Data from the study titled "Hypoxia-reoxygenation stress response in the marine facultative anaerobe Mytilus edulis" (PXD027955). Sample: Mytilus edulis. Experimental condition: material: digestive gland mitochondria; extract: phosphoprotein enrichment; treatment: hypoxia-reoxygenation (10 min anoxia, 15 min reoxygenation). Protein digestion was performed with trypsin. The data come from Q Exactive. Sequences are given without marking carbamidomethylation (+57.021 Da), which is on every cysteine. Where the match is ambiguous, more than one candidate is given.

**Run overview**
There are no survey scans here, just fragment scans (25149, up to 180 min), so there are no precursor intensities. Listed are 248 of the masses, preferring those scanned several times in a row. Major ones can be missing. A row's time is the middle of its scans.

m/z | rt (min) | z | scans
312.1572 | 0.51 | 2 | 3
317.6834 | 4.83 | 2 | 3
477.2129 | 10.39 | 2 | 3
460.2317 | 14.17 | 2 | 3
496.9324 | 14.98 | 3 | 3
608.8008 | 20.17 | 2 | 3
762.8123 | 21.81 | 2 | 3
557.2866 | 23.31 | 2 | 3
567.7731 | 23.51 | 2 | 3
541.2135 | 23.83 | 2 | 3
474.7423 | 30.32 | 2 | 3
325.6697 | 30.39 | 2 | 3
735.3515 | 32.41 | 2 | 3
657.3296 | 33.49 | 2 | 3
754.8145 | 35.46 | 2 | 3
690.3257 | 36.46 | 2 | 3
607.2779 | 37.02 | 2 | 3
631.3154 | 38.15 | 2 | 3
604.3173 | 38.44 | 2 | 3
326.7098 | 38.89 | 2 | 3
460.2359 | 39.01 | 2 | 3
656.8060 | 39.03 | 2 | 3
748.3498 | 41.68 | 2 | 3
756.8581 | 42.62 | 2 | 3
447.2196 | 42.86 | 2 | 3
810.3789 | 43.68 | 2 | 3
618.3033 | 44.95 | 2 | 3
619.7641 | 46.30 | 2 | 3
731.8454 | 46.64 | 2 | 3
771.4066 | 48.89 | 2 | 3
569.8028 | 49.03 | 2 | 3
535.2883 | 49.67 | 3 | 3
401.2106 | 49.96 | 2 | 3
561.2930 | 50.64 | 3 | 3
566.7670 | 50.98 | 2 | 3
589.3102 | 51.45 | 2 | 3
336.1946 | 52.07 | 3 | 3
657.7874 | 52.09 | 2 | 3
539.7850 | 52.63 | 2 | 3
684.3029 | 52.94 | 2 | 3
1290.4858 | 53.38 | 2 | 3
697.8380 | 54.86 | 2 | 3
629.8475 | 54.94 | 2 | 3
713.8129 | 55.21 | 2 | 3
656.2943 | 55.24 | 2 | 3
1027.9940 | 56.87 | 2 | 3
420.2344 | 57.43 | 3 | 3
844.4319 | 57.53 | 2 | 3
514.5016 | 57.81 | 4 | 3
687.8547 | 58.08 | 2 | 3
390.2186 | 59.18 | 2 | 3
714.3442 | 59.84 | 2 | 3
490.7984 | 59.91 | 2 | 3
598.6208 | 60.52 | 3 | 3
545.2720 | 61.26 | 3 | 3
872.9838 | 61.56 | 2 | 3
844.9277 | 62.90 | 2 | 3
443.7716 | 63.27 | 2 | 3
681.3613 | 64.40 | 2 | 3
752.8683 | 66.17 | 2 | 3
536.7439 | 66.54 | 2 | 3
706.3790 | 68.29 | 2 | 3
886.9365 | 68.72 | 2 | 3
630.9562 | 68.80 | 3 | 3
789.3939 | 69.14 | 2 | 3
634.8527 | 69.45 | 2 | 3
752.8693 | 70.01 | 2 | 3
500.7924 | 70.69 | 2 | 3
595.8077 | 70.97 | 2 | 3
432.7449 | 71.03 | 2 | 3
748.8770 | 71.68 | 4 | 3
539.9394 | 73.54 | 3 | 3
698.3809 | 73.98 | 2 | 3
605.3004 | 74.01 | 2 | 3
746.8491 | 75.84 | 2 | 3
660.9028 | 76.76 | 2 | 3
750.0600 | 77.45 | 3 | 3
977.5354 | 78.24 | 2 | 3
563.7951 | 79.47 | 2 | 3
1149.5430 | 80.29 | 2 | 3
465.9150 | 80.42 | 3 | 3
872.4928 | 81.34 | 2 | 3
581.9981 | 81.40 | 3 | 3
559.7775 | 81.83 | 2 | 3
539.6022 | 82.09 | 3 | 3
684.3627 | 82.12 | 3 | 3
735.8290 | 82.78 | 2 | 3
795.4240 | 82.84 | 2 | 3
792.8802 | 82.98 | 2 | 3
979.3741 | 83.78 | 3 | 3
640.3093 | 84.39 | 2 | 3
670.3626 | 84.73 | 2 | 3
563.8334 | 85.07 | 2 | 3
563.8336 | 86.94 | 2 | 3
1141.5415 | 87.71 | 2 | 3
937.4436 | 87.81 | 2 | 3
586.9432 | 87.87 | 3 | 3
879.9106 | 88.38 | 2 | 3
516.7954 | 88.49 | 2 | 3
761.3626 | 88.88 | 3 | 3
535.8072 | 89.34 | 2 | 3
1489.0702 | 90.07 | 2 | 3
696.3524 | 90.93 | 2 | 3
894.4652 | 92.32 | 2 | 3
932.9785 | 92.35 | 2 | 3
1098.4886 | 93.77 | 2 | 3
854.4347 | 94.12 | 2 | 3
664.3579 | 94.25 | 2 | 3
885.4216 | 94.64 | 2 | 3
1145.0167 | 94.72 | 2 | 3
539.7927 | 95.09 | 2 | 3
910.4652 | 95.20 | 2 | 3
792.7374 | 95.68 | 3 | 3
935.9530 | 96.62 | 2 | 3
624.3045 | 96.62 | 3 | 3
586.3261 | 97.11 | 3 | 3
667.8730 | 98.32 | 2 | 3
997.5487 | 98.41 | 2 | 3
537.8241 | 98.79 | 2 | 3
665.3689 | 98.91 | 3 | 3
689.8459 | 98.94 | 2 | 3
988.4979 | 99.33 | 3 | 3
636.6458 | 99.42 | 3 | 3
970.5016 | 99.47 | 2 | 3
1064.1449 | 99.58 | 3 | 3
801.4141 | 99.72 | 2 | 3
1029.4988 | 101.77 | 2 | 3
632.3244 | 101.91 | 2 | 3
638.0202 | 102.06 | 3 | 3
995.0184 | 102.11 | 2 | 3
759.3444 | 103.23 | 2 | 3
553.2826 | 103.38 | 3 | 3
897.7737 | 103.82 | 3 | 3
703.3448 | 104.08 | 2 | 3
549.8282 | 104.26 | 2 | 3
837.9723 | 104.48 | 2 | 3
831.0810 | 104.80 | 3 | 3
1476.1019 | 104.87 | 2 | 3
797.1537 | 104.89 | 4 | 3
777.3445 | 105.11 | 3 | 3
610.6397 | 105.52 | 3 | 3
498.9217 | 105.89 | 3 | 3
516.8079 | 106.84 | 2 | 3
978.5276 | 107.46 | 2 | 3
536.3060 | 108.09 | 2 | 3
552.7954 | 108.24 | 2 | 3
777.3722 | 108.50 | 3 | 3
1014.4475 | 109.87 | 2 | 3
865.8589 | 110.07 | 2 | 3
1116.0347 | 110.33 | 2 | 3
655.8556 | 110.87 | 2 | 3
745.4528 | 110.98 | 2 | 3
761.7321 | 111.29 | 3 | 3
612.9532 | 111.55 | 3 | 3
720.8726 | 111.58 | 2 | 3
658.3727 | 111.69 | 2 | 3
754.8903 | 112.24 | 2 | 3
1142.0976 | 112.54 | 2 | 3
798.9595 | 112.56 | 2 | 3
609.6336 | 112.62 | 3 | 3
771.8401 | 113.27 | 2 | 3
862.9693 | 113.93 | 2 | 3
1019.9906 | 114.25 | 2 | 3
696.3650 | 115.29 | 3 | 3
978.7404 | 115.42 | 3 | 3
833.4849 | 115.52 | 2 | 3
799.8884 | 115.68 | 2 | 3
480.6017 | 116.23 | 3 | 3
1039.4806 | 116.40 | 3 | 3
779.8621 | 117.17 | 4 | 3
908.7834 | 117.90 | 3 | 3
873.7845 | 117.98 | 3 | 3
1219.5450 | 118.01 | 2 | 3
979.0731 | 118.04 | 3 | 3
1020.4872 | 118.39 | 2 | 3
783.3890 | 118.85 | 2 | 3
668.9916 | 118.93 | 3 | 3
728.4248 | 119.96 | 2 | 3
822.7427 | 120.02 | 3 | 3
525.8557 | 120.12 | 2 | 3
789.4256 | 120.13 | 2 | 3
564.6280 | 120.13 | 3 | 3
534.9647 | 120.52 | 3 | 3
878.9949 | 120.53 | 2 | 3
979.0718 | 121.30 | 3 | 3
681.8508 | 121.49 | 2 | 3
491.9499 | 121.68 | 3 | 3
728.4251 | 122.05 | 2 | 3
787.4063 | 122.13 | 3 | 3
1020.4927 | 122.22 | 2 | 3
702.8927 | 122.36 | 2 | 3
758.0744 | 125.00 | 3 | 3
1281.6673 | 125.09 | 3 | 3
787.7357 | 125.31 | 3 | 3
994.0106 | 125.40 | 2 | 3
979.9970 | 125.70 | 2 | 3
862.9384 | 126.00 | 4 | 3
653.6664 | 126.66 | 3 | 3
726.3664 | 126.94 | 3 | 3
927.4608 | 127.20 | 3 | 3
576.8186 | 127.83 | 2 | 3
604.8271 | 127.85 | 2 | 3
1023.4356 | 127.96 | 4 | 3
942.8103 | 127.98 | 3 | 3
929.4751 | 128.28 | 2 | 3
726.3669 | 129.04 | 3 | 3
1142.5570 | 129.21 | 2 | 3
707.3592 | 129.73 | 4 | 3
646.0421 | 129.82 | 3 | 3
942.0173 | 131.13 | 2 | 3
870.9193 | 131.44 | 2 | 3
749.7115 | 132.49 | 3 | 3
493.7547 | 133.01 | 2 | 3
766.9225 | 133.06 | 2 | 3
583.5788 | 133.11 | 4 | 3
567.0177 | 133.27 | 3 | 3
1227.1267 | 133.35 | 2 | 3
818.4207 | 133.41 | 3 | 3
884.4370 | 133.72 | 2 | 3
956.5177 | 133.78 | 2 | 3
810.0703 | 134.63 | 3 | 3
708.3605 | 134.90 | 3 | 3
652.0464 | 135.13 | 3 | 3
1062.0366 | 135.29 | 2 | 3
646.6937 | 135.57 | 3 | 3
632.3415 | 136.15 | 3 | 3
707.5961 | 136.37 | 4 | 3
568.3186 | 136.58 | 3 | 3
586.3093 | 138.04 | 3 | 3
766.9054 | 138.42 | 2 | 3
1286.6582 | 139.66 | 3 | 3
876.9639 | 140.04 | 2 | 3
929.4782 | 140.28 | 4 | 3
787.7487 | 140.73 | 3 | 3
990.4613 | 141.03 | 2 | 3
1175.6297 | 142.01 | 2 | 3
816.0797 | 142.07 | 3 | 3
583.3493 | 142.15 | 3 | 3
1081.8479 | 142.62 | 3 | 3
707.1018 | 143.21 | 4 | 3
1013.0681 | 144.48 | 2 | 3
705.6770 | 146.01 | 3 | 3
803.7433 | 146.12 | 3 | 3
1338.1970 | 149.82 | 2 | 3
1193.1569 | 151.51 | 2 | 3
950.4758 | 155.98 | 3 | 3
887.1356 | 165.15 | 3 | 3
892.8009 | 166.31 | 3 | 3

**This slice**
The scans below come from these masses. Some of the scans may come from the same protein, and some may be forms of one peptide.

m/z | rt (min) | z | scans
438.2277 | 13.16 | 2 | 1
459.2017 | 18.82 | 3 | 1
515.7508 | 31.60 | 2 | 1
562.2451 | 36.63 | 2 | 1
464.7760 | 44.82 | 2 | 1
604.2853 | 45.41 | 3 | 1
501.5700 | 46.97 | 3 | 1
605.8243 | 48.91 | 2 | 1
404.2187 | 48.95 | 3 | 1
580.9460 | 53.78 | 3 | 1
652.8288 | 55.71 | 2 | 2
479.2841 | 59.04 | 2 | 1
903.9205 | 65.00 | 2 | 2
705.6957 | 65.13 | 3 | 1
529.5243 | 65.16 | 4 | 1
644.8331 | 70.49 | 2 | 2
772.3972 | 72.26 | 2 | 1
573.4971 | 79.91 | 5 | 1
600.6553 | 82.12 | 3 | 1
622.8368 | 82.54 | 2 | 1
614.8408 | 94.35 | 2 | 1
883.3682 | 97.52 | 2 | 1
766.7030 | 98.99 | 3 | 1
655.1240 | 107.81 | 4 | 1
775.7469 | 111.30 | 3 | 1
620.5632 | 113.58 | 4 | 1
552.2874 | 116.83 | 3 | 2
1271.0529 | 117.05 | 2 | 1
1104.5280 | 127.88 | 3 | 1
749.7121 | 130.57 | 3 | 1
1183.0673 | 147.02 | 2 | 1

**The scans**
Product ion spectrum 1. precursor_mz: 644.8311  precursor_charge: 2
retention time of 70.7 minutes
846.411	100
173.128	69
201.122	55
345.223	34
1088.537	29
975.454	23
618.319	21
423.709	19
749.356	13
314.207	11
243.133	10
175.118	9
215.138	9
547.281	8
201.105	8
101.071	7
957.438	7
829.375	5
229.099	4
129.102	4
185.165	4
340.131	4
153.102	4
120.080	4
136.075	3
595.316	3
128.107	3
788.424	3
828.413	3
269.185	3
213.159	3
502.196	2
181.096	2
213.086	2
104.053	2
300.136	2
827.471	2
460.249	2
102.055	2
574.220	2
Assigned peaks:
ion	m/z
imm. E	102.055
imm. M	104.053
a2+	173.128
y1+	175.118
int(VI-CO)	185.165
int(PM-CO)	201.105
b2+	201.122
int(VI)	213.159
int(IE-CO)	215.138
int(PM)	229.099
int(IE)	243.133
int(PMA)	300.136
b3+	314.207
y3+	345.223
y8++	423.709
y4+	460.249
int(PMASD)	502.196
y5+	547.281
y6+	618.319
y7+	749.356
y8+	846.411
y9-H2O+	957.438
y9+	975.454
y10+	1088.537
Plausible peptides:
- TVIEPMASDGLR (almost certain, 99%)
Source protein: Calcium-transporting ATPase (MEDL_42042, A0A8S3TCB2)

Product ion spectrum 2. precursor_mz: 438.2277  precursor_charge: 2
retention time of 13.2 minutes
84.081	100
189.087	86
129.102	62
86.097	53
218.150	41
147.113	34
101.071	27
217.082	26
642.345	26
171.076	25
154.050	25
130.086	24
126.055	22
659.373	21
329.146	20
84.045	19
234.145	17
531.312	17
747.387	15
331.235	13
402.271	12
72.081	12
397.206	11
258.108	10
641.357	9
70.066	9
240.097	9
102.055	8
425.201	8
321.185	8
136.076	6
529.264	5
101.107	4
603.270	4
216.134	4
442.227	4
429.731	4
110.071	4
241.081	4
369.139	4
Assigned peaks:
ion	m/z
imm. E-H2O	84.045
imm. K-NH3	84.081
imm. L/I	86.097
imm. Q	101.071
imm. K	101.107
imm. E	102.055
y1-H2O+	129.102
y1-NH3+	130.086
y1+	147.113
a2+	189.087
b2+	217.082
y2+	218.150
int(EQ-H2O)	240.097
int(EQ)	258.108
y6-H2O++	321.185
int(QEA)	329.146
y3+	331.235
y4+	402.271
int(QEAI)	442.227
y5+	531.312
y6-H2O+	641.357
y6-NH3+	642.345
y6+	659.373
Plausible peptides:
- SEQEAIAK (almost certain, 99%)
Source protein: Mitochondrial proton/calcium exchanger protein (MEDL_37658, A0A8S3T1Q3)

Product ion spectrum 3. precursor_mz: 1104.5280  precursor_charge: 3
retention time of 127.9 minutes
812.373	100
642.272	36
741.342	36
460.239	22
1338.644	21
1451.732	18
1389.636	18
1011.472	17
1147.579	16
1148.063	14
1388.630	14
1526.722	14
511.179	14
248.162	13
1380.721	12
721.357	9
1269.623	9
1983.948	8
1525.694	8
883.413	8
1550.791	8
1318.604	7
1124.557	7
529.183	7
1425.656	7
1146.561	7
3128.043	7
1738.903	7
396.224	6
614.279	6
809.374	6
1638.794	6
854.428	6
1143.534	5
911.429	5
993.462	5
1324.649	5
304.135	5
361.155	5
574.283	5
Assigned peaks:
ion	m/z
y2+	248.162
int(VGM[Oxidation])	304.135
b4+	361.155
b5-CH4SO+	396.224
y4+	460.239
y5+	574.283
y6+	721.357
y10+	1143.534
y21++	1146.561
y13+	1388.630
y25++	1389.636
y14+	1525.694
y15+	1638.794
Plausible peptides:
- GVGM[Oxidation]VADQENPLVMNVLHASSTAYSFNPDTK isolated at M+3 (highly likely, 85%)
Source protein: Dolichyl-diphosphooligosaccharide--protein glycosyltransferase 48 kDa subunit (MEDL_40754, A0A8S3T8M1)

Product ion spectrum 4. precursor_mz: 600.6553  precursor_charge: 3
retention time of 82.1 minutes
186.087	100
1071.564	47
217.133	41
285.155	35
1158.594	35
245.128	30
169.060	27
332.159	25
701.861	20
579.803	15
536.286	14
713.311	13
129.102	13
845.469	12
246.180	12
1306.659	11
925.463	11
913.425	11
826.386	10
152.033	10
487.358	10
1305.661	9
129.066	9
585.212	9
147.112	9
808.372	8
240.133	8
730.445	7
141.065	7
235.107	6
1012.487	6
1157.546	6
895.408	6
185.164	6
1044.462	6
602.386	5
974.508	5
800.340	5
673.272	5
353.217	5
Assigned peaks:
ion	m/z
y1-H2O+	129.102
y1+	147.112
b2-NH3+	169.060
b2+	186.087
int(PF-CO)	217.133
int(FS)	235.107
int(PF)	245.128
y2+	246.180
b3+	285.155
int(PFS)	332.159
y4+	487.358
y9++	536.286
y10++	579.803
int(PEDQD)	585.212
y5+	602.386
y12++	701.861
int(PEDQDK)	713.311
y6+	730.445
y7+	845.469
y8+	974.508
y9+	1071.564
y10+	1158.594
y11+	1305.661
y11+ M+1	1306.659
Plausible peptides:
- GQVLPFSPEDQDKIVK (almost certain, 99%)
Source protein: Calcium-transporting ATPase (MEDL_42042, A0A8S3TCB2)

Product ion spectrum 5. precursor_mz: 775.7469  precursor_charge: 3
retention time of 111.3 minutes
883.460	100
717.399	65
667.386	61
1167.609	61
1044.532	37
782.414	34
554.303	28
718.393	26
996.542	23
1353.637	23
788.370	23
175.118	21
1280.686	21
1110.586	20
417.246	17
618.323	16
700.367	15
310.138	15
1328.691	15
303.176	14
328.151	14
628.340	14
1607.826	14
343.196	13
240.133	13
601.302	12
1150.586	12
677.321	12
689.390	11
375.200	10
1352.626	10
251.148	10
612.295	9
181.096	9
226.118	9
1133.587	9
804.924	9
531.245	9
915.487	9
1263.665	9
Assigned peaks:
ion	m/z
y1+	175.118
b2-H2O+	226.118
int(LH)	251.148
int(PTE-H2O)	310.138
int(PTE)	328.151
b3+	343.196
int(VQF)	375.200
y3+	417.246
y4+	554.303
b5-NH3+	601.302
int(PTELGN)	612.295
b5+	618.323
y5+	667.386
b6-NH3+	700.367
y6+	782.414
y7+	883.460
b8+	915.487
y8+	996.542
b9+	1044.532
y9+	1110.586
y10-NH3+	1150.586
y10+	1167.609
y11-NH3+	1263.665
y11+	1280.686
b12+	1328.691
y14+	1607.826
Plausible peptides:
- KDVQFVPTELGNITDLHLER isolated at M+1 (almost certain, 99%)
Source protein: Transmembrane protein 143 (MEDL_32206, A0A8S3SL11)

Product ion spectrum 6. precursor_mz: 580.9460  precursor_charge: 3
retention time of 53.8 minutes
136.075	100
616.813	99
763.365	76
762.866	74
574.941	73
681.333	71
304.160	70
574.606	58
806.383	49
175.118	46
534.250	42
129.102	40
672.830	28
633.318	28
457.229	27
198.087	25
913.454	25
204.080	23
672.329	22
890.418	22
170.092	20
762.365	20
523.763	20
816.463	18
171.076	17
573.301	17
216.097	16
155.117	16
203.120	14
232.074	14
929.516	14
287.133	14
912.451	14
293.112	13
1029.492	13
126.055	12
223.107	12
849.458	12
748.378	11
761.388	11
Assigned peaks:
ion	m/z
imm. Y	136.075
y1+	175.118
b2-H2O+	198.087
b2+	216.097
y2-NH3+	287.133
int(YE)	293.112
y2+	304.160
y8++	523.763
y4+	534.250
y9++	573.301
p-H2O+++	574.606
p-H2O+++ M+1	574.941
y10++	616.813
y5+	633.318
y11-H2O++	672.329
y11-H2O++ M+1	672.830
y11++	681.333
y6+	762.365
y12++	762.866
y12++ M+1	763.365
y13++	806.383
y7+	890.418
y8-NH3+	1029.492
Plausible peptides:
- QSYESVRQEVTEER isolated at M+1 (almost certain, 99%)
Source protein: Calcium-transporting ATPase (MEDL_42042, A0A8S3TCB2)

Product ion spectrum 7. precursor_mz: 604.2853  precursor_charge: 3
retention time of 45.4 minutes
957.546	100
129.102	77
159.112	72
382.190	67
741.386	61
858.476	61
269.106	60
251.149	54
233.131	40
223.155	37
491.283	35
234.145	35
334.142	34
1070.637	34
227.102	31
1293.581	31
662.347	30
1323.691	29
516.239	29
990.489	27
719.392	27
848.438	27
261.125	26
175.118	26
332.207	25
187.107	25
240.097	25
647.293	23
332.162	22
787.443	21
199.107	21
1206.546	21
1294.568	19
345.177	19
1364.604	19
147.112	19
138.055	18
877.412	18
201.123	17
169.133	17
Assigned peaks:
ion	m/z
y1-H2O+	129.102
y1+	147.112
a2+	159.112
b2+	187.107
y2+	234.145
int(M[Oxidation]LA)	332.162
b3+	334.142
y3-H2O+	345.177
y4+	491.283
y12++	647.293
y6+	719.392
y7+	848.438
y11+	1206.546
y12+	1293.581
y13+	1364.604
Plausible peptides:
- SVM[Oxidation]LASGGDEEDIKESK (almost certain, 99%)
Source protein: Mitochondrial proton/calcium exchanger protein (MEDL_37658, A0A8S3T1Q3)

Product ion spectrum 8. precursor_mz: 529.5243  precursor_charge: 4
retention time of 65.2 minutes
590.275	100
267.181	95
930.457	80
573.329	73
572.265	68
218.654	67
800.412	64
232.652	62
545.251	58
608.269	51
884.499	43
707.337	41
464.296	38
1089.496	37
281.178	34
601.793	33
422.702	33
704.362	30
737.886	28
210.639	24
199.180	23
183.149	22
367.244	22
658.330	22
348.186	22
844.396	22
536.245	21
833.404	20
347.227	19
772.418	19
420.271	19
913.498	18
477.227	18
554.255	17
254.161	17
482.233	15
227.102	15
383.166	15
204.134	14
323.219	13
Assigned peaks:
ion	m/z
y2+	204.134
y4+	348.186
int(SGTH)	383.166
y8++	422.702
y5+	477.227
y11-H2O++	536.245
y11++	545.251
b6-H2O+	572.265
b6+	590.275
y12++	601.793
y6+	608.269
y13++	658.330
y7+	707.337
a8+	772.418
b8+	800.412
y8+	844.396
b9+	913.498
y11+	1089.496
Plausible peptides:
- KGESTSPILLSGTHVMEGSGK (almost certain, 99%)
Source protein: Calcium-transporting ATPase (MEDL_42042, A0A8S3TCB2)
Apparently also in the isolation window: LPRPPPPEMPESLK/3 at m/z 529.96, with y3+ 347.227, b3+ 367.244, b4+ 464.296, y6+ 704.362, y7+ 833.404, b8+ 884.499, y8+ 930.457

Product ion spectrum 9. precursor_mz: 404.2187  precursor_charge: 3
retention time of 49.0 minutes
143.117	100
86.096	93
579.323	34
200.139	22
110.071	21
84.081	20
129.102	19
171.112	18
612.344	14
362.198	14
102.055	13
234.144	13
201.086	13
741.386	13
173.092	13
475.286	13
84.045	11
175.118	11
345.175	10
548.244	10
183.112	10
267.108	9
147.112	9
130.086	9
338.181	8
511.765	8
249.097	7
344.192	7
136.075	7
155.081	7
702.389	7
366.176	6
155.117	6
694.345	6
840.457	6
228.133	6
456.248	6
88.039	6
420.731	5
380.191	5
Assigned peaks:
ion	m/z
imm. E-H2O	84.045
imm. K-NH3	84.081
imm. L/I	86.096
imm. E	102.055
imm. H	110.071
y1-H2O+	129.102
y1-NH3+	130.086
a2+	143.117
y1+	147.112
b2+	171.112
y3-NH3++	173.092
int(EA)	201.086
y2+	234.144
int(EH-H2O)	249.097
int(EH)	267.108
y3-H2O+	344.192
y3-NH3+	345.175
y3+	362.198
int(VEH)	366.176
int(EHI)	380.191
y7++	420.731
y8++	456.248
y4+	475.286
y9-H2O++	511.765
y5+	612.344
y6+	741.386
y7+	840.457
Plausible peptides:
- GLEAVEHIQSK (almost certain, 99%)
Source protein: Calcium-transporting ATPase (MEDL_42042, A0A8S3TCB2)

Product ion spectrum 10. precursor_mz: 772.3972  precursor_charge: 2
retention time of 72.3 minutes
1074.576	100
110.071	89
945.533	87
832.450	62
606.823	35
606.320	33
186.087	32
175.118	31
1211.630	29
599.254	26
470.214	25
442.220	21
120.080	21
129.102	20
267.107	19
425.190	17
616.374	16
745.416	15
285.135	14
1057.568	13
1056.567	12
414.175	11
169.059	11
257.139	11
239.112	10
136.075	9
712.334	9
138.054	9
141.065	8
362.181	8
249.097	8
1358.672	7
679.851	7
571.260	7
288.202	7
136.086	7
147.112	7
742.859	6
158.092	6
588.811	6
Assigned peaks:
ion	m/z
imm. H	110.071
imm. F	120.080
a2+	158.092
b2-NH3+	169.059
y1+	175.118
b2+	186.087
int(HE-CO)	239.112
int(HE-H2O)	249.097
int(FH-CO)	257.139
int(HE)	267.107
int(FH)	285.135
y2+	288.202
int(FHE)	414.175
a4+	442.220
b4+	470.214
a5+	571.260
b5+	599.254
y10++	606.320
y10++ M+1	606.823
y5+	616.374
y11++	679.851
b6+	712.334
y6+	745.416
y7+	832.450
y8+	945.533
y9-H2O+	1056.567
y9-H2O+ M+1	1057.568
y9+	1074.576
y10+	1211.630
Plausible peptides:
- ANFHELSENTLIR (almost certain, 99%)
Source protein: Transmembrane protein 143 (MEDL_32206, A0A8S3SL11)

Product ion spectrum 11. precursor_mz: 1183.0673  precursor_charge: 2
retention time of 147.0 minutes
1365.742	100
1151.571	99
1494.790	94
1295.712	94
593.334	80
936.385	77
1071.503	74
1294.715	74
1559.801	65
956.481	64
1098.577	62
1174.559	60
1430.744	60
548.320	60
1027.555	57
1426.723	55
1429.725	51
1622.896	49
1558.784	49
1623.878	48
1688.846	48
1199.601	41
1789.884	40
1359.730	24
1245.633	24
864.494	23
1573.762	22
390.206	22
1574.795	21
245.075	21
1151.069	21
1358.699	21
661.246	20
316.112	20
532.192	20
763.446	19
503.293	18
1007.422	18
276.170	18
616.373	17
Assigned peaks:
ion	m/z
b3+	316.112
y3+	390.206
y4+	503.293
b5+	532.192
y5+	616.373
b6-H2O+	661.246
y6+	763.446
y7+	864.494
b8+	936.385
b9+	1007.422
y8+	1027.555
y9+	1098.577
p-CH4SO++	1151.069
p-NH3++	1174.559
y10+	1245.633
y11-CH4SO+	1294.715
y11-CH4SO+ M+1	1295.712
y11+	1358.699
y12-CH4SO+	1365.742
y12+	1429.725
y13-CH4SO+	1494.790
y13+	1558.784
y13+ M+1	1559.801
Plausible peptides:
- AEDESFKEALM[Oxidation]AYTFLLTNR (almost certain, 99%)
Source protein: Transmembrane protein 143 (MEDL_32206, A0A8S3SL11)

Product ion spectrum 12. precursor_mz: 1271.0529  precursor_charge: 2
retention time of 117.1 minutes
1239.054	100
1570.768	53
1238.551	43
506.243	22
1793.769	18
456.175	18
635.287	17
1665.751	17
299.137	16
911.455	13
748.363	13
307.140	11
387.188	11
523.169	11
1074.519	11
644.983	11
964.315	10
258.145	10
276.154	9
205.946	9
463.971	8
Assigned peaks:
ion	m/z
y2-H2O+	258.145
y2+	276.154
y3-H2O+	387.188
y4+	506.243
y5+	635.287
y6+	748.363
p-CH4SO++	1238.551
p-CH4SO++ M+1	1239.054
y14+	1793.769
Plausible peptides:
- M[Oxidation]EEDLLEGYDRDYFLETEEK isolated at M+1 (highly likely, 90%)
Source protein: Transmembrane protein 143 (MEDL_32206, A0A8S3SL11)

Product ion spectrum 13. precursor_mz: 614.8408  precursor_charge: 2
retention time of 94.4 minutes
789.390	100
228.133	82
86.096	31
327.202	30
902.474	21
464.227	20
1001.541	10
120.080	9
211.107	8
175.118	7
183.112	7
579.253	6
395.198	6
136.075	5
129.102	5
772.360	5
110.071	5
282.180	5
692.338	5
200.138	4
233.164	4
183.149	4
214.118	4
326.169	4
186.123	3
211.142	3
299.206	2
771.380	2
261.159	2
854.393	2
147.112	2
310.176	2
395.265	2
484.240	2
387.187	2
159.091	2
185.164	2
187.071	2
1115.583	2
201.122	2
Assigned peaks:
ion	m/z
imm. L/I	86.096
y1+	175.118
int(LP-CO)	183.149
int(NV-CO)	186.123
a2+	200.138
b2-NH3+	211.107
int(LP)	211.142
int(NV)	214.118
b2+	228.133
a3+	299.206
b3-NH3+	310.176
int(PLD)	326.169
b3+	327.202
int(LDSA)	387.187
y7++	395.198
y4+	464.227
int(PLDSA)	484.240
y5+	579.253
y6+	692.338
y7-H2O+	771.380
y7-NH3+	772.360
y7+	789.390
y8+	902.474
y9+	1001.541
y10+	1115.583
Plausible peptides:
- LNVLPLDSAMR (almost certain, 99%)
Source protein: Transmembrane protein 143 (MEDL_32206, A0A8S3SL11)

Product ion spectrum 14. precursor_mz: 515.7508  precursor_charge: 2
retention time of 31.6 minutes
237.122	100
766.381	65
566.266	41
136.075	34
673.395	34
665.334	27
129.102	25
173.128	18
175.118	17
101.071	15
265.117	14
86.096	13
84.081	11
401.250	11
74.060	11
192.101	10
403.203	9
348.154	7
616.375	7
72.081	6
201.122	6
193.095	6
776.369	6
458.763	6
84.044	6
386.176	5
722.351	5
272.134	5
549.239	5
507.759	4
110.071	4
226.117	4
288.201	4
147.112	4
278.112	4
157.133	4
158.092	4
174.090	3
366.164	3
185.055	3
Assigned peaks:
ion	m/z
imm. V	72.081
a1+	74.060
imm. Y	136.075
y1-NH3+	158.092
int(TV-CO)	173.128
y1+	175.118
int(TV)	201.122
a2+	237.122
b2+	265.117
y2-NH3+	272.134
int(YN)	278.112
b3-H2O+	348.154
b3+	366.164
y3-NH3+	386.176
y3+	403.203
y4-NH3+	549.239
y4+	566.266
y5+	665.334
y6+	766.381
Plausible peptides:
- TYTVYNNR (almost certain, 99%)
Source protein: Transmembrane protein 143 (MEDL_32206, A0A8S3SL11)

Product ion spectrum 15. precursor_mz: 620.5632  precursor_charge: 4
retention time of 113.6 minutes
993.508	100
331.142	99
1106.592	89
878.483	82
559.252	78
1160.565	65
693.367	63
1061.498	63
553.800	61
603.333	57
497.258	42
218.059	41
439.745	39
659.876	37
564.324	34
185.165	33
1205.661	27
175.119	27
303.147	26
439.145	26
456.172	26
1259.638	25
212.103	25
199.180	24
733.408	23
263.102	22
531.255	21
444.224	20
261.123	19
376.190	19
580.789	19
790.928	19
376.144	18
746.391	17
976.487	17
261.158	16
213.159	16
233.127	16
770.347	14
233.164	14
Assigned peaks:
ion	m/z
y1+	175.119
int(LV-CO)	185.165
int(PN)	212.103
int(LV)	213.159
b2+	218.059
int(FL-CO)	233.164
int(FL)	261.158
int(DF)	263.102
a3+	303.147
b3+	331.142
y7++	439.745
b4+	444.224
int(DPNE)	456.172
y8++	497.258
a5+	531.255
y9++	553.800
b5+	559.252
y4+	564.324
y10++	603.333
y11++	659.876
y5+	693.367
y12++	733.408
b7+	770.347
y13++	790.928
y7+	878.483
y8-NH3+	976.487
y8+	993.508
y9+	1106.592
y10+	1205.661
Plausible peptides:
- CGILDPNEDFLVIDGKEFNKR (almost certain, 99%)
Source protein: Calcium-transporting ATPase (MEDL_42042, A0A8S3TCB2)

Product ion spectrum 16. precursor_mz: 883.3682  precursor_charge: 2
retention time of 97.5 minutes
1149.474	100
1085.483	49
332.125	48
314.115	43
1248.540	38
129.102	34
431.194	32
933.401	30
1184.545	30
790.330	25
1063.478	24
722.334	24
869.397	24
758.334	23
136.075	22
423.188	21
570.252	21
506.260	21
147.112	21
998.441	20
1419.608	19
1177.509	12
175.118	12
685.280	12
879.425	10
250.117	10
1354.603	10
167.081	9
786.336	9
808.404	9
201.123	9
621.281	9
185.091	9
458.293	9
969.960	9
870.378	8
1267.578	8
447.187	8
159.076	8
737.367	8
Assigned peaks:
ion	m/z
y1-H2O+	129.102
y1+	147.112
a2+	159.076
int(PSM[Oxidation]-H2O)	314.115
int(PSM[Oxidation])	332.125
y3+	423.188
int(PSM[Oxidation]V)	431.194
y4-CH4SO+	506.260
y4+	570.252
y5-CH4SO+	621.281
y5+	685.280
y6-CH4SO+	722.334
y13-CH4SO++	758.334
y6+	786.336
y13++	790.330
y7-CH4SO+	869.397
y7+	933.401
y8-CH4SO+	998.441
y9+	1149.474
y10-CH4SO+	1184.545
y10+	1248.540
Plausible peptides:
- DAPSM[Oxidation]VSEFTDFM[Oxidation]EK (almost certain, 99%)
Source protein: Mitochondrial proton/calcium exchanger protein (MEDL_37658, A0A8S3T1Q3)

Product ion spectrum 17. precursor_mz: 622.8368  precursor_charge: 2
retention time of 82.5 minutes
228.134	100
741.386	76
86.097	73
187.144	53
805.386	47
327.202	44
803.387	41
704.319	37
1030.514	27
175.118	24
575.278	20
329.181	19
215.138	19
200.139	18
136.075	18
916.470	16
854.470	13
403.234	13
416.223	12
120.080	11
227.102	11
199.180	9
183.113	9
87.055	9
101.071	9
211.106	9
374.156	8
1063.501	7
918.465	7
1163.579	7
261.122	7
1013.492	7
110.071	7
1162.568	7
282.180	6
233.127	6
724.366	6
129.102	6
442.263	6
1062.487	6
Compared with scan 13, this peptide measures about 15.99 Da heavier. Recurring here: scan 13's b2+, b3+ and y1+. Moved by the same mass: that scan's y7+ to 805.386, y8+ to 918.465.
Assigned peaks:
ion	m/z
imm. L/I	86.097
imm. N	87.055
y1+	175.118
a2+	200.139
b2-NH3+	211.106
b2+	228.134
b3+	327.202
y4-CH4SO+	416.223
y7-CH4SO+	741.386
y7+	805.386
y8-CH4SO+	854.470
y8+	918.465
Plausible peptides:
- LNVLPLDSAM[Oxidation]R (highly likely, 90%)
Source protein: Transmembrane protein 143 (MEDL_32206, A0A8S3SL11)

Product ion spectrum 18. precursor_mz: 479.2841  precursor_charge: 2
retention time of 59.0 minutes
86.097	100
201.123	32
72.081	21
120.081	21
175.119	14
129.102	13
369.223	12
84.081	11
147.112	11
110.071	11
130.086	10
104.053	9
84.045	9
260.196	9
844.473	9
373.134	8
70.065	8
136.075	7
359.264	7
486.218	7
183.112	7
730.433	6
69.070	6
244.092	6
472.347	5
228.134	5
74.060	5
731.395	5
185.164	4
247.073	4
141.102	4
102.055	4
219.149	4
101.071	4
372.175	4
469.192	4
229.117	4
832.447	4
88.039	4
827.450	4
Assigned peaks:
ion	m/z
imm. V	72.081
imm. E-H2O	84.045
imm. K-NH3	84.081
imm. L/I	86.097
imm. E	102.055
y1-H2O+	129.102
y1-NH3+	130.086
y1+	147.112
b2+	228.134
int(NE)	244.092
y2+	260.196
y3+	359.264
int(EEI)	372.175
int(NEE)	373.134
b4-NH3+	469.192
y4+	472.347
b4+	486.218
y6+	730.433
y7-NH3+	827.450
y7+	844.473
Plausible peptides:
- INEEIVLK (almost certain, 99%)
Source protein: Mitochondrial proton/calcium exchanger protein (MEDL_37658, A0A8S3T1Q3)

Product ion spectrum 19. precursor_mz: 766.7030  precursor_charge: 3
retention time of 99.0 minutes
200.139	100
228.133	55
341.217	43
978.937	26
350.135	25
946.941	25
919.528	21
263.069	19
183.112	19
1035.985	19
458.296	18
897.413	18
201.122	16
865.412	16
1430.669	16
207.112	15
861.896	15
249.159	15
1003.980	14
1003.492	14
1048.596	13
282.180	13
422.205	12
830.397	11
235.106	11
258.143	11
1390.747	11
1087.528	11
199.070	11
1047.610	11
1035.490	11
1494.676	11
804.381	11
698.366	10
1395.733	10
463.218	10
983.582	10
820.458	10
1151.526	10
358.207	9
Assigned peaks:
ion	m/z
a2+	200.139
int(YA-CO)	207.112
b2+	228.133
int(YA)	235.106
y2-NH3+	258.143
b3+	341.217
int(YAD)	350.135
y3-CH4SO+	358.207
y3+	422.205
int(IYAD)	463.218
y13++	804.381
y14++	861.896
y15-CH4SO++	865.412
y15++	897.413
y16-CH4SO++	946.941
y16++	978.937
y17-CH4SO++	1003.492
y17++	1035.490
y17++ M+1	1035.985
y9-CH4SO+	1087.528
y9+	1151.526
y12-CH4SO+	1430.669
y12+	1494.676
Plausible peptides:
- NLIYADIDDIETRDEVM[Oxidation]QK isolated at M+1 (highly likely, 90%)
Source protein: Mitochondrial proton/calcium exchanger protein (MEDL_37658, A0A8S3T1Q3)

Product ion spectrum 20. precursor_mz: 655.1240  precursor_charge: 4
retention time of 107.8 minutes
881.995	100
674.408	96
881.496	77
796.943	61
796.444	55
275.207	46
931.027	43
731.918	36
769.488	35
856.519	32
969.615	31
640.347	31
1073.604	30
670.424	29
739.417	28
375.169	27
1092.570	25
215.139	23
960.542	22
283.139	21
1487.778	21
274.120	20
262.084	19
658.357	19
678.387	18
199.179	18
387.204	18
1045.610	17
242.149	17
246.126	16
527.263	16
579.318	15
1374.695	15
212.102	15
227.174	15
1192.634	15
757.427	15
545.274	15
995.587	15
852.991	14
Assigned peaks:
ion	m/z
int(LL-CO)	199.179
int(PN)	212.102
int(LT)	215.139
int(LL)	227.174
int(CL-CO)	246.126
int(TC)	262.084
int(CL)	274.120
y2+	275.207
int(PNA)	283.139
int(LTC)	375.169
int(CLL)	387.204
b5-H2O+	527.263
b5+	545.274
b6-H2O+	640.347
b6+	658.357
y6+	670.424
y12++	674.408
y13++	731.918
b7-H2O+	739.417
b7+	757.427
y7+	769.488
y14++	796.444
y14++ M+1	796.943
y15++	852.991
y16++	881.496
y16++ M+1	881.995
y17++	931.027
y9+	995.587
Plausible peptides:
- GLTCLLVVGIEDPVRPEVPNAIKK (almost certain, 99%)
Source protein: Calcium-transporting ATPase (MEDL_42042, A0A8S3TCB2)

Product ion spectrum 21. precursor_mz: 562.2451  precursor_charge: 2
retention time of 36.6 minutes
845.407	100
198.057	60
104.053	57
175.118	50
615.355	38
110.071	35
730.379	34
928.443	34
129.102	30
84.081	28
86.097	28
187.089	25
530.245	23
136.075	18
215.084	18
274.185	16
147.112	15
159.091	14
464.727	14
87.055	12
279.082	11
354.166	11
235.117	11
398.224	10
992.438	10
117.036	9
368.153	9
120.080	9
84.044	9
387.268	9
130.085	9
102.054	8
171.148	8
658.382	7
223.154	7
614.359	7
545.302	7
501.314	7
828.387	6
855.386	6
Assigned peaks:
ion	m/z
imm. L/I	86.097
imm. N	87.055
imm. M	104.053
y1+	175.118
b2-CH4SO+	215.084
y2+	274.185
b2+	279.082
y3+	387.268
y4+	501.314
p-CH4SO++	530.245
y5+	615.355
y6+	730.379
y7-NH3+	828.387
y7+	845.407
y8-CH4SO+	928.443
y8+	992.438
Plausible peptides:
- MM[Oxidation]DDNNLVR (highly likely, 85%)
- M[Oxidation]MDDNNLVR (less likely, 15%)
Source protein: Calcium-transporting ATPase (MEDL_42042, A0A8S3TCB2)

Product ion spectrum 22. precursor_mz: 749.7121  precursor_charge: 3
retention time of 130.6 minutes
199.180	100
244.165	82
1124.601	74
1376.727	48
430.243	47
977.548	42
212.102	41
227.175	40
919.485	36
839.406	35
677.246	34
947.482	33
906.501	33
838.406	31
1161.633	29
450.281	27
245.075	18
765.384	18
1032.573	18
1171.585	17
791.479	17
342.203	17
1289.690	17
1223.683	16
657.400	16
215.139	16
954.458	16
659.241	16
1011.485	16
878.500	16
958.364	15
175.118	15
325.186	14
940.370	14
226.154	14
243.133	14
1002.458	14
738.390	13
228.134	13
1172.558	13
Assigned peaks:
ion	m/z
a2+	199.180
int(EL-CO)	215.139
y2-H2O+	226.154
b2+	227.175
int(EL)	243.133
y2+	244.165
int(DE)	245.075
b3+	342.203
y3+	430.243
y5+	657.400
y12++	738.390
y7+	919.485
y17-NH3++	1002.458
y8+	1032.573
y9+	1161.633
y10+	1289.690
y11+	1376.727
Plausible peptides:
- ILDEDGEVSQELFDKVWPK (almost certain, 99%)
Source protein: Calcium-transporting ATPase (MEDL_42042, A0A8S3TCB2)

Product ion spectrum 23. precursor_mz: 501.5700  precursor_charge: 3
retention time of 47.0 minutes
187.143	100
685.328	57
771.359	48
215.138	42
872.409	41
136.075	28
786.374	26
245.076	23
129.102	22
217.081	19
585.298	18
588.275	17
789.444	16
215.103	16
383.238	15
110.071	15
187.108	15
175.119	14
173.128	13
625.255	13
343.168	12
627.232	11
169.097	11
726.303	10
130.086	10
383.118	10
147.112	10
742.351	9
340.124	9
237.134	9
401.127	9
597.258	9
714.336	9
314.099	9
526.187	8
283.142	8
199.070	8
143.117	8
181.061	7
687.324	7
Assigned peaks:
ion	m/z
imm. H	110.071
y1-H2O+	129.102
y1-NH3+	130.086
y1+	147.112
a2+	187.108
b2+	215.103
int(SDH)	340.124
y3+	383.238
y5+	585.298
y6+	714.336
y7+	771.359
y8+	872.409
Plausible peptides:
- VDESSLTGESDHVK (almost certain, 99%)
Source protein: Calcium-transporting ATPase (MEDL_42042, A0A8S3TCB2)

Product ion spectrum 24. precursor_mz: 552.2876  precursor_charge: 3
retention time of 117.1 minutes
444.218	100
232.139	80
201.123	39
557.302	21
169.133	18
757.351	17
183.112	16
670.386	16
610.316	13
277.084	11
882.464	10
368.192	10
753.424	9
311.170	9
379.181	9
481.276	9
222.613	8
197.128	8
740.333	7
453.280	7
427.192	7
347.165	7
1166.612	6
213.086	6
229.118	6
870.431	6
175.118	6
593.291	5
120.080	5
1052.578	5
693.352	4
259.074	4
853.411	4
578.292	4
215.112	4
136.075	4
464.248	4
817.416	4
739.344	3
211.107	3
Assigned peaks:
ion	m/z
int(VP-CO)	169.133
y1+	175.118
int(VP)	197.128
a2+	201.123
b2-H2O+	211.107
int(PD)	213.086
y2-NH3+	215.112
y4++	222.613
b2+	229.118
y2+	232.139
int(EM[Oxidation]-H2O)	259.074
int(EM[Oxidation])	277.084
int(PVN)	311.170
y3+	347.165
int(PVNG)	368.192
y4-NH3+	427.192
y4+	444.218
int(PVNGL)	481.276
y5+	557.302
b6-H2O+	578.292
int(PVNGLE)	610.316
y6+	670.386
y7-CH4SO+	753.424
y7+	817.416
y8-CH4SO+	882.464
y11-CH4SO+	1166.612
Plausible peptides:
- EVPVNGLEM[Oxidation]LLPDGR (almost certain, 99%)
Source protein: Transmembrane protein 143 (MEDL_32206, A0A8S3SL11)

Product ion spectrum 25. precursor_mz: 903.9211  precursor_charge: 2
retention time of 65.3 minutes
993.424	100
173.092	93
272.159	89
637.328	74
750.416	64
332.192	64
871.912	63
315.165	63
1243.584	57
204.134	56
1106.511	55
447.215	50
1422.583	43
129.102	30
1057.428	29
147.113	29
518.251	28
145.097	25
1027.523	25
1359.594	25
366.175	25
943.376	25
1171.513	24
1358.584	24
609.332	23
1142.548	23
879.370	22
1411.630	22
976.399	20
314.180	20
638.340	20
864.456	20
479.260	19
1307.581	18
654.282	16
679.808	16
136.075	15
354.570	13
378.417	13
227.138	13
Assigned peaks:
ion	m/z
y1-H2O+	129.102
imm. Y	136.075
a2+	145.097
y1+	147.113
b2+	173.092
y2+	204.134
b3+	272.159
y3-H2O+	314.180
y3-NH3+	315.165
y3+	332.192
int(IDH)	366.175
y4+	447.215
int(IDHL)	479.260
y5+	518.251
a6+	609.332
b6+	637.328
y11++	654.282
b7+	750.416
b8+	864.456
p-CH4SO++	871.912
y8+	943.376
y9-CH4SO+	993.424
b9+	1027.523
y9+	1057.428
y10-CH4SO+	1106.511
b10+	1142.548
y11+	1307.581
y12+	1422.583
Plausible peptides:
- TAVIDHLNYDM[Oxidation]ADQGK (almost certain, 99%)
Source protein: Dolichyl-diphosphooligosaccharide--protein glycosyltransferase 48 kDa subunit (MEDL_40754, A0A8S3T8M1)

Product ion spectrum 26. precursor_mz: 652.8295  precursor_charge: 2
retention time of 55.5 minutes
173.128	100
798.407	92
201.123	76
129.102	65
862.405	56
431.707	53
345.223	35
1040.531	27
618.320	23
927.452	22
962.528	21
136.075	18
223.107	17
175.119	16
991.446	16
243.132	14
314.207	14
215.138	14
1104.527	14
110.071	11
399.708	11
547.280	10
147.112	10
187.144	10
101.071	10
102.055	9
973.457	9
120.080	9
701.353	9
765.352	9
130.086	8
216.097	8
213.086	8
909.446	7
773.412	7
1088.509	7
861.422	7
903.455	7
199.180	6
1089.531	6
Relative to scan 1, the neutral mass is about 16.00 Da heavier. The peaks in common include that scan's b2+, b3+, y1+, y3+, y5+ and y6+. Moved by the same mass, divided by the ion's charge: that scan's y7+ to 765.352, y8+ to 862.405, y8++ to 431.707, y9+ to 991.446, y10+ to 1104.527.
Assigned peaks:
ion	m/z
imm. E	102.055
a2+	173.128
y1+	175.119
b2+	201.123
int(IE-CO)	215.138
int(IE)	243.132
b3+	314.207
y3+	345.223
y8-CH4SO++	399.708
y8++	431.707
y5+	547.280
y6+	618.320
y7-CH4SO+	701.353
y7+	765.352
y8-CH4SO+	798.407
y8+	862.405
y9-CH4SO+	927.452
y9+	991.446
y10-CH4SO+	1040.531
y10+	1104.527
Plausible peptides:
- TVIEPM[Oxidation]ASDGLR (almost certain, 99%)
Source protein: Calcium-transporting ATPase (MEDL_42042, A0A8S3TCB2)

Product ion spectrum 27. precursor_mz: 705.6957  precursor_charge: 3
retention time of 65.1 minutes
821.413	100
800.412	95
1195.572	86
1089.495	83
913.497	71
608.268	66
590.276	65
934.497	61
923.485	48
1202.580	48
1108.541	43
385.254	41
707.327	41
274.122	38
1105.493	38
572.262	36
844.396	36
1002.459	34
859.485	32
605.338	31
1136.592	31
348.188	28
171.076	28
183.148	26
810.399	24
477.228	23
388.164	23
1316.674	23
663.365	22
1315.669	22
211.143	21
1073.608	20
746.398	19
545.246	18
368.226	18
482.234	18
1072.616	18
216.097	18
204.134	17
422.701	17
The same neutral mass as scan 8, in a different charge state and at about the same time. The peaks in common include scan 8's y2+, y4+, y5+, y6+, y8+, y8++, y11+ and y11++.
Assigned peaks:
ion	m/z
int(PI-CO)	183.148
y2+	204.134
int(PI)	211.143
y4+	348.188
y8++	422.701
y5+	477.228
y11++	545.246
b6-H2O+	572.262
b6+	590.276
y6+	608.268
b8+	800.412
y8+	844.396
b9+	913.497
y10+	1002.459
y11+	1089.495
y12+	1202.580
y13+	1315.669
y13+ M+1	1316.674
Plausible peptides:
- KGESTSPILLSGTHVMEGSGK (almost certain, 99%)
Source protein: Calcium-transporting ATPase (MEDL_42042, A0A8S3TCB2)

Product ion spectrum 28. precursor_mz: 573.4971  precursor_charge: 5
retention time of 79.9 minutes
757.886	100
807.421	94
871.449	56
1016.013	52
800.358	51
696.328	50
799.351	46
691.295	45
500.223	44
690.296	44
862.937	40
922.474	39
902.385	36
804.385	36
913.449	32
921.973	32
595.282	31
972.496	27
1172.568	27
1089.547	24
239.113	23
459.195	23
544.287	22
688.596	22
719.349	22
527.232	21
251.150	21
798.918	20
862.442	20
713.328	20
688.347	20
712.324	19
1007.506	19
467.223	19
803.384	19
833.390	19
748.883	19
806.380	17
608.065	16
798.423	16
Assigned peaks:
ion	m/z
int(TH)	239.113
int(HL)	251.150
int(GYTH)	459.195
y3+	467.223
y4+	595.282
y5+	696.328
y12-H2O++	748.883
y12++	757.886
y13-H2O++	798.423
y13-H2O++ M+1	798.918
y13++	807.421
y6+	833.390
y14-H2O++	862.442
y14-NH3++	862.937
y14++	871.449
y15++	921.973
y15++ M+1	922.474
y16++	972.496
y17-NH3++	1007.506
y17++	1016.013
y18++	1089.547
y9+	1172.568
Plausible peptides:
- IGYTHLFSTTQVSVRPLEHTQYER isolated at M+1 (almost certain, 99%)
Source protein: Dolichyl-diphosphooligosaccharide--protein glycosyltransferase 48 kDa subunit (MEDL_40754, A0A8S3T8M1)

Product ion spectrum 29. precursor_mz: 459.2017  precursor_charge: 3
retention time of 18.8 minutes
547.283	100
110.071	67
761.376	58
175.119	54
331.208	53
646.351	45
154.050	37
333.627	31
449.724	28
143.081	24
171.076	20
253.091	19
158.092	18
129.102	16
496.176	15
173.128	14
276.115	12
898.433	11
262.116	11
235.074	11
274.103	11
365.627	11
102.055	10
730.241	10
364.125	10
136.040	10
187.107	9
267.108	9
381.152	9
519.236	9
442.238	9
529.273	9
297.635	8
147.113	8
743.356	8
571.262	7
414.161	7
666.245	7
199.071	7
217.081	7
Assigned peaks:
ion	m/z
imm. E	102.055
imm. H	110.071
y1-NH3+	158.092
b2-CH4SO+	171.076
y1+	175.119
int(VS)	187.107
int(SE-H2O)	199.071
int(SE)	217.081
b2+	235.074
int(HD)	253.091
int(EH)	267.108
int(SEG)	274.103
y3+	331.208
b6++	365.627
int(NEH)	381.152
b4-CH4SO+	414.161
y4-H2O+	442.238
y8++	449.724
int(NEHD)	496.176
y5-H2O+	529.273
y5+	547.283
y10++	571.262
y6+	646.351
b6-CH4SO+	666.245
b6+	730.241
y7+	761.376
y8+	898.433
Plausible peptides:
- SM[Oxidation]NEHDVSEGVR (almost certain, 99%)
Source protein: Transmembrane protein 143 (MEDL_32206, A0A8S3SL11)

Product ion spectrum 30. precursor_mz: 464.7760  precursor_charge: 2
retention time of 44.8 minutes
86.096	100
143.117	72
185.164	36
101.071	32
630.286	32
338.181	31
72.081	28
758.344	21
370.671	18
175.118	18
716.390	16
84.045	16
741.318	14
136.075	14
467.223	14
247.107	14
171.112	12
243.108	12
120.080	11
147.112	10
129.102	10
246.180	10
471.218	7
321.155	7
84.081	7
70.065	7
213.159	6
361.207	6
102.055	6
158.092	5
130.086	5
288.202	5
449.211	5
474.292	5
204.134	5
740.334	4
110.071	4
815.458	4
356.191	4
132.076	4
Assigned peaks:
ion	m/z
imm. V	72.081
imm. Q-NH3	84.045
imm. K-NH3	84.081
imm. L/I	86.096
imm. Q	101.071
y1-H2O+	129.102
y1-NH3+	130.086
y1+	147.112
a2+	185.164
b2+	213.159
y2+	246.180
int(NQL)	356.191
y3+	361.207
int(NQLD)	471.218
y4+	474.292
y6+	716.390
y7+	815.458
Plausible peptides:
- LVNQLDVK (almost certain, 99%)
Source protein: Mitochondrial proton/calcium exchanger protein (MEDL_37658, A0A8S3T1Q3)

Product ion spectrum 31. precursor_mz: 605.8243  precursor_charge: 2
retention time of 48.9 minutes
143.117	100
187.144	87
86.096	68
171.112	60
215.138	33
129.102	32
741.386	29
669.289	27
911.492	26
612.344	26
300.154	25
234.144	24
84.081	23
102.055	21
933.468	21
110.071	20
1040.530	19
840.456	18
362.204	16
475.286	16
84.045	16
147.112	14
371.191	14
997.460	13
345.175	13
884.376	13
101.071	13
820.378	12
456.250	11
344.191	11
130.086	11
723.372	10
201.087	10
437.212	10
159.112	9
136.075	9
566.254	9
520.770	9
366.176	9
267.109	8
Same neutral mass as scan 9, in a different charge state and at about the same time. The peaks in common include scan 9's y1+, y2+, y3+, y4+, y5+, y6+, y7+ and y8++.
Assigned peaks:
ion	m/z
imm. E-H2O	84.045
imm. K-NH3	84.081
imm. L/I	86.096
imm. Q	101.071
imm. E	102.055
imm. H	110.071
y1-H2O+	129.102
y1-NH3+	130.086
a2+	143.117
y1+	147.112
b2+	171.112
int(EA)	201.087
y2+	234.144
int(EH)	267.109
b3+	300.154
y3-H2O+	344.191
y3-NH3+	345.175
y3+	362.204
int(VEH)	366.176
b4+	371.191
int(AVEH)	437.212
y8++	456.250
y4+	475.286
y9++	520.770
y5+	612.344
y6-H2O+	723.372
y6+	741.386
y7+	840.456
y8+	911.492
y9+	1040.530
Plausible peptides:
- GLEAVEHIQSK (almost certain, 99%)
Source protein: Calcium-transporting ATPase (MEDL_42042, A0A8S3TCB2)

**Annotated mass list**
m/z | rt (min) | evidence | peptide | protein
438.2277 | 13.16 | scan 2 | SEQEAIAK | Mitochondrial proton/calcium exchanger protein (A0A8S3T1Q3)
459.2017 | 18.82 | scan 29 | SM[Oxidation]NEHDVSEGVR | Transmembrane protein 143 (A0A8S3SL11)
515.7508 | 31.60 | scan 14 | TYTVYNNR | Transmembrane protein 143 (A0A8S3SL11)
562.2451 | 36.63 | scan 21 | MM[Oxidation]DDNNLVR (site uncertain) | Calcium-transporting ATPase (A0A8S3TCB2)
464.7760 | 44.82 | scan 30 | LVNQLDVK | Mitochondrial proton/calcium exchanger protein (A0A8S3T1Q3)
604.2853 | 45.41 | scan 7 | SVM[Oxidation]LASGGDEEDIKESK | Mitochondrial proton/calcium exchanger protein (A0A8S3T1Q3)
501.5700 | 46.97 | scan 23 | VDESSLTGESDHVK | Calcium-transporting ATPase (A0A8S3TCB2)
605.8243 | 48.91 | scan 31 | GLEAVEHIQSK | Calcium-transporting ATPase (A0A8S3TCB2)
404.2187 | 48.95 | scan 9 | GLEAVEHIQSK | Calcium-transporting ATPase (A0A8S3TCB2)
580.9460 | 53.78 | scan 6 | QSYESVRQEVTEER isolated at M+1 | Calcium-transporting ATPase (A0A8S3TCB2)
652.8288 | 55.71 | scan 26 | TVIEPM[Oxidation]ASDGLR | Calcium-transporting ATPase (A0A8S3TCB2)
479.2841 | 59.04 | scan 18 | INEEIVLK | Mitochondrial proton/calcium exchanger protein (A0A8S3T1Q3)
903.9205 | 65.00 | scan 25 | TAVIDHLNYDM[Oxidation]ADQGK | Dolichyl-diphosphooligosaccharide--protein glycosyltransferase 48 kDa subunit (A0A8S3T8M1)
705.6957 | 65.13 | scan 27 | KGESTSPILLSGTHVMEGSGK | Calcium-transporting ATPase (A0A8S3TCB2)
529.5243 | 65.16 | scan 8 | KGESTSPILLSGTHVMEGSGK | Calcium-transporting ATPase (A0A8S3TCB2)
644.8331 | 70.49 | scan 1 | TVIEPMASDGLR | Calcium-transporting ATPase (A0A8S3TCB2)
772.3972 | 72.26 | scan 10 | ANFHELSENTLIR | Transmembrane protein 143 (A0A8S3SL11)
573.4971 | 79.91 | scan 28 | IGYTHLFSTTQVSVRPLEHTQYER isolated at M+1 | Dolichyl-diphosphooligosaccharide--protein glycosyltransferase 48 kDa subunit (A0A8S3T8M1)
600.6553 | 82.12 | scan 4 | GQVLPFSPEDQDKIVK | Calcium-transporting ATPase (A0A8S3TCB2)
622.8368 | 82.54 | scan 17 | LNVLPLDSAM[Oxidation]R | Transmembrane protein 143 (A0A8S3SL11)
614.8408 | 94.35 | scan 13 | LNVLPLDSAMR | Transmembrane protein 143 (A0A8S3SL11)
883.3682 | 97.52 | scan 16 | DAPSM[Oxidation]VSEFTDFM[Oxidation]EK | Mitochondrial proton/calcium exchanger protein (A0A8S3T1Q3)
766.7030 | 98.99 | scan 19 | NLIYADIDDIETRDEVM[Oxidation]QK isolated at M+1 | Mitochondrial proton/calcium exchanger protein (A0A8S3T1Q3)
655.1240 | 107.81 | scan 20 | GLTCLLVVGIEDPVRPEVPNAIKK | Calcium-transporting ATPase (A0A8S3TCB2)
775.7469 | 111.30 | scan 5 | KDVQFVPTELGNITDLHLER isolated at M+1 | Transmembrane protein 143 (A0A8S3SL11)
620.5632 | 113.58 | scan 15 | CGILDPNEDFLVIDGKEFNKR | Calcium-transporting ATPase (A0A8S3TCB2)
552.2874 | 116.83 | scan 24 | EVPVNGLEM[Oxidation]LLPDGR | Transmembrane protein 143 (A0A8S3SL11)
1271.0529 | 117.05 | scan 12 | M[Oxidation]EEDLLEGYDRDYFLETEEK isolated at M+1 | Transmembrane protein 143 (A0A8S3SL11)
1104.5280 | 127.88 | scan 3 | GVGM[Oxidation]VADQENPLVMNVLHASSTAYSFNPDTK isolated at M+3 | Dolichyl-diphosphooligosaccharide--protein glycosyltransferase 48 kDa subunit (A0A8S3T8M1)
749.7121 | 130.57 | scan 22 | ILDEDGEVSQELFDKVWPK | Calcium-transporting ATPase (A0A8S3TCB2)
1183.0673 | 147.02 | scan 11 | AEDESFKEALM[Oxidation]AYTFLLTNR | Transmembrane protein 143 (A0A8S3SL11)

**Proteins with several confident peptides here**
- Scans 1, 4, 6, 8, 9, 15, 20, 21, 22, 23, 26, 27 and 31: 10 peptides of Calcium-transporting ATPase (MEDL_42042, A0A8S3TCB2). These scans cover residues 34-44, 223-257, 460-468, 567-580, 627-654, 691-714 and 740-779 of its 972 residues.
- Scans 2, 7, 16, 18, 19 and 30: 6 peptides of Mitochondrial proton/calcium exchanger protein (MEDL_37658, A0A8S3T1Q3). These scans cover residues 242-256, 435-442, 551-567, 579-586, 597-604 and 607-625 of its 744 residues.
- Scans 3, 25 and 28: 3 peptides of Dolichyl-diphosphooligosaccharide--protein glycosyltransferase 48 kDa subunit (MEDL_40754, A0A8S3T8M1). These scans cover residues 134-149, 179-209 and 376-399 of its 437 residues.
- Scans 5, 10, 11, 12, 13, 14, 17, 24 and 29: 8 peptides of Transmembrane protein 143 (MEDL_32206, A0A8S3SL11). These scans cover residues 169-193, 262-276, 328-335, 366-385, 392-411, 449-459 and 472-491 of its 505 residues.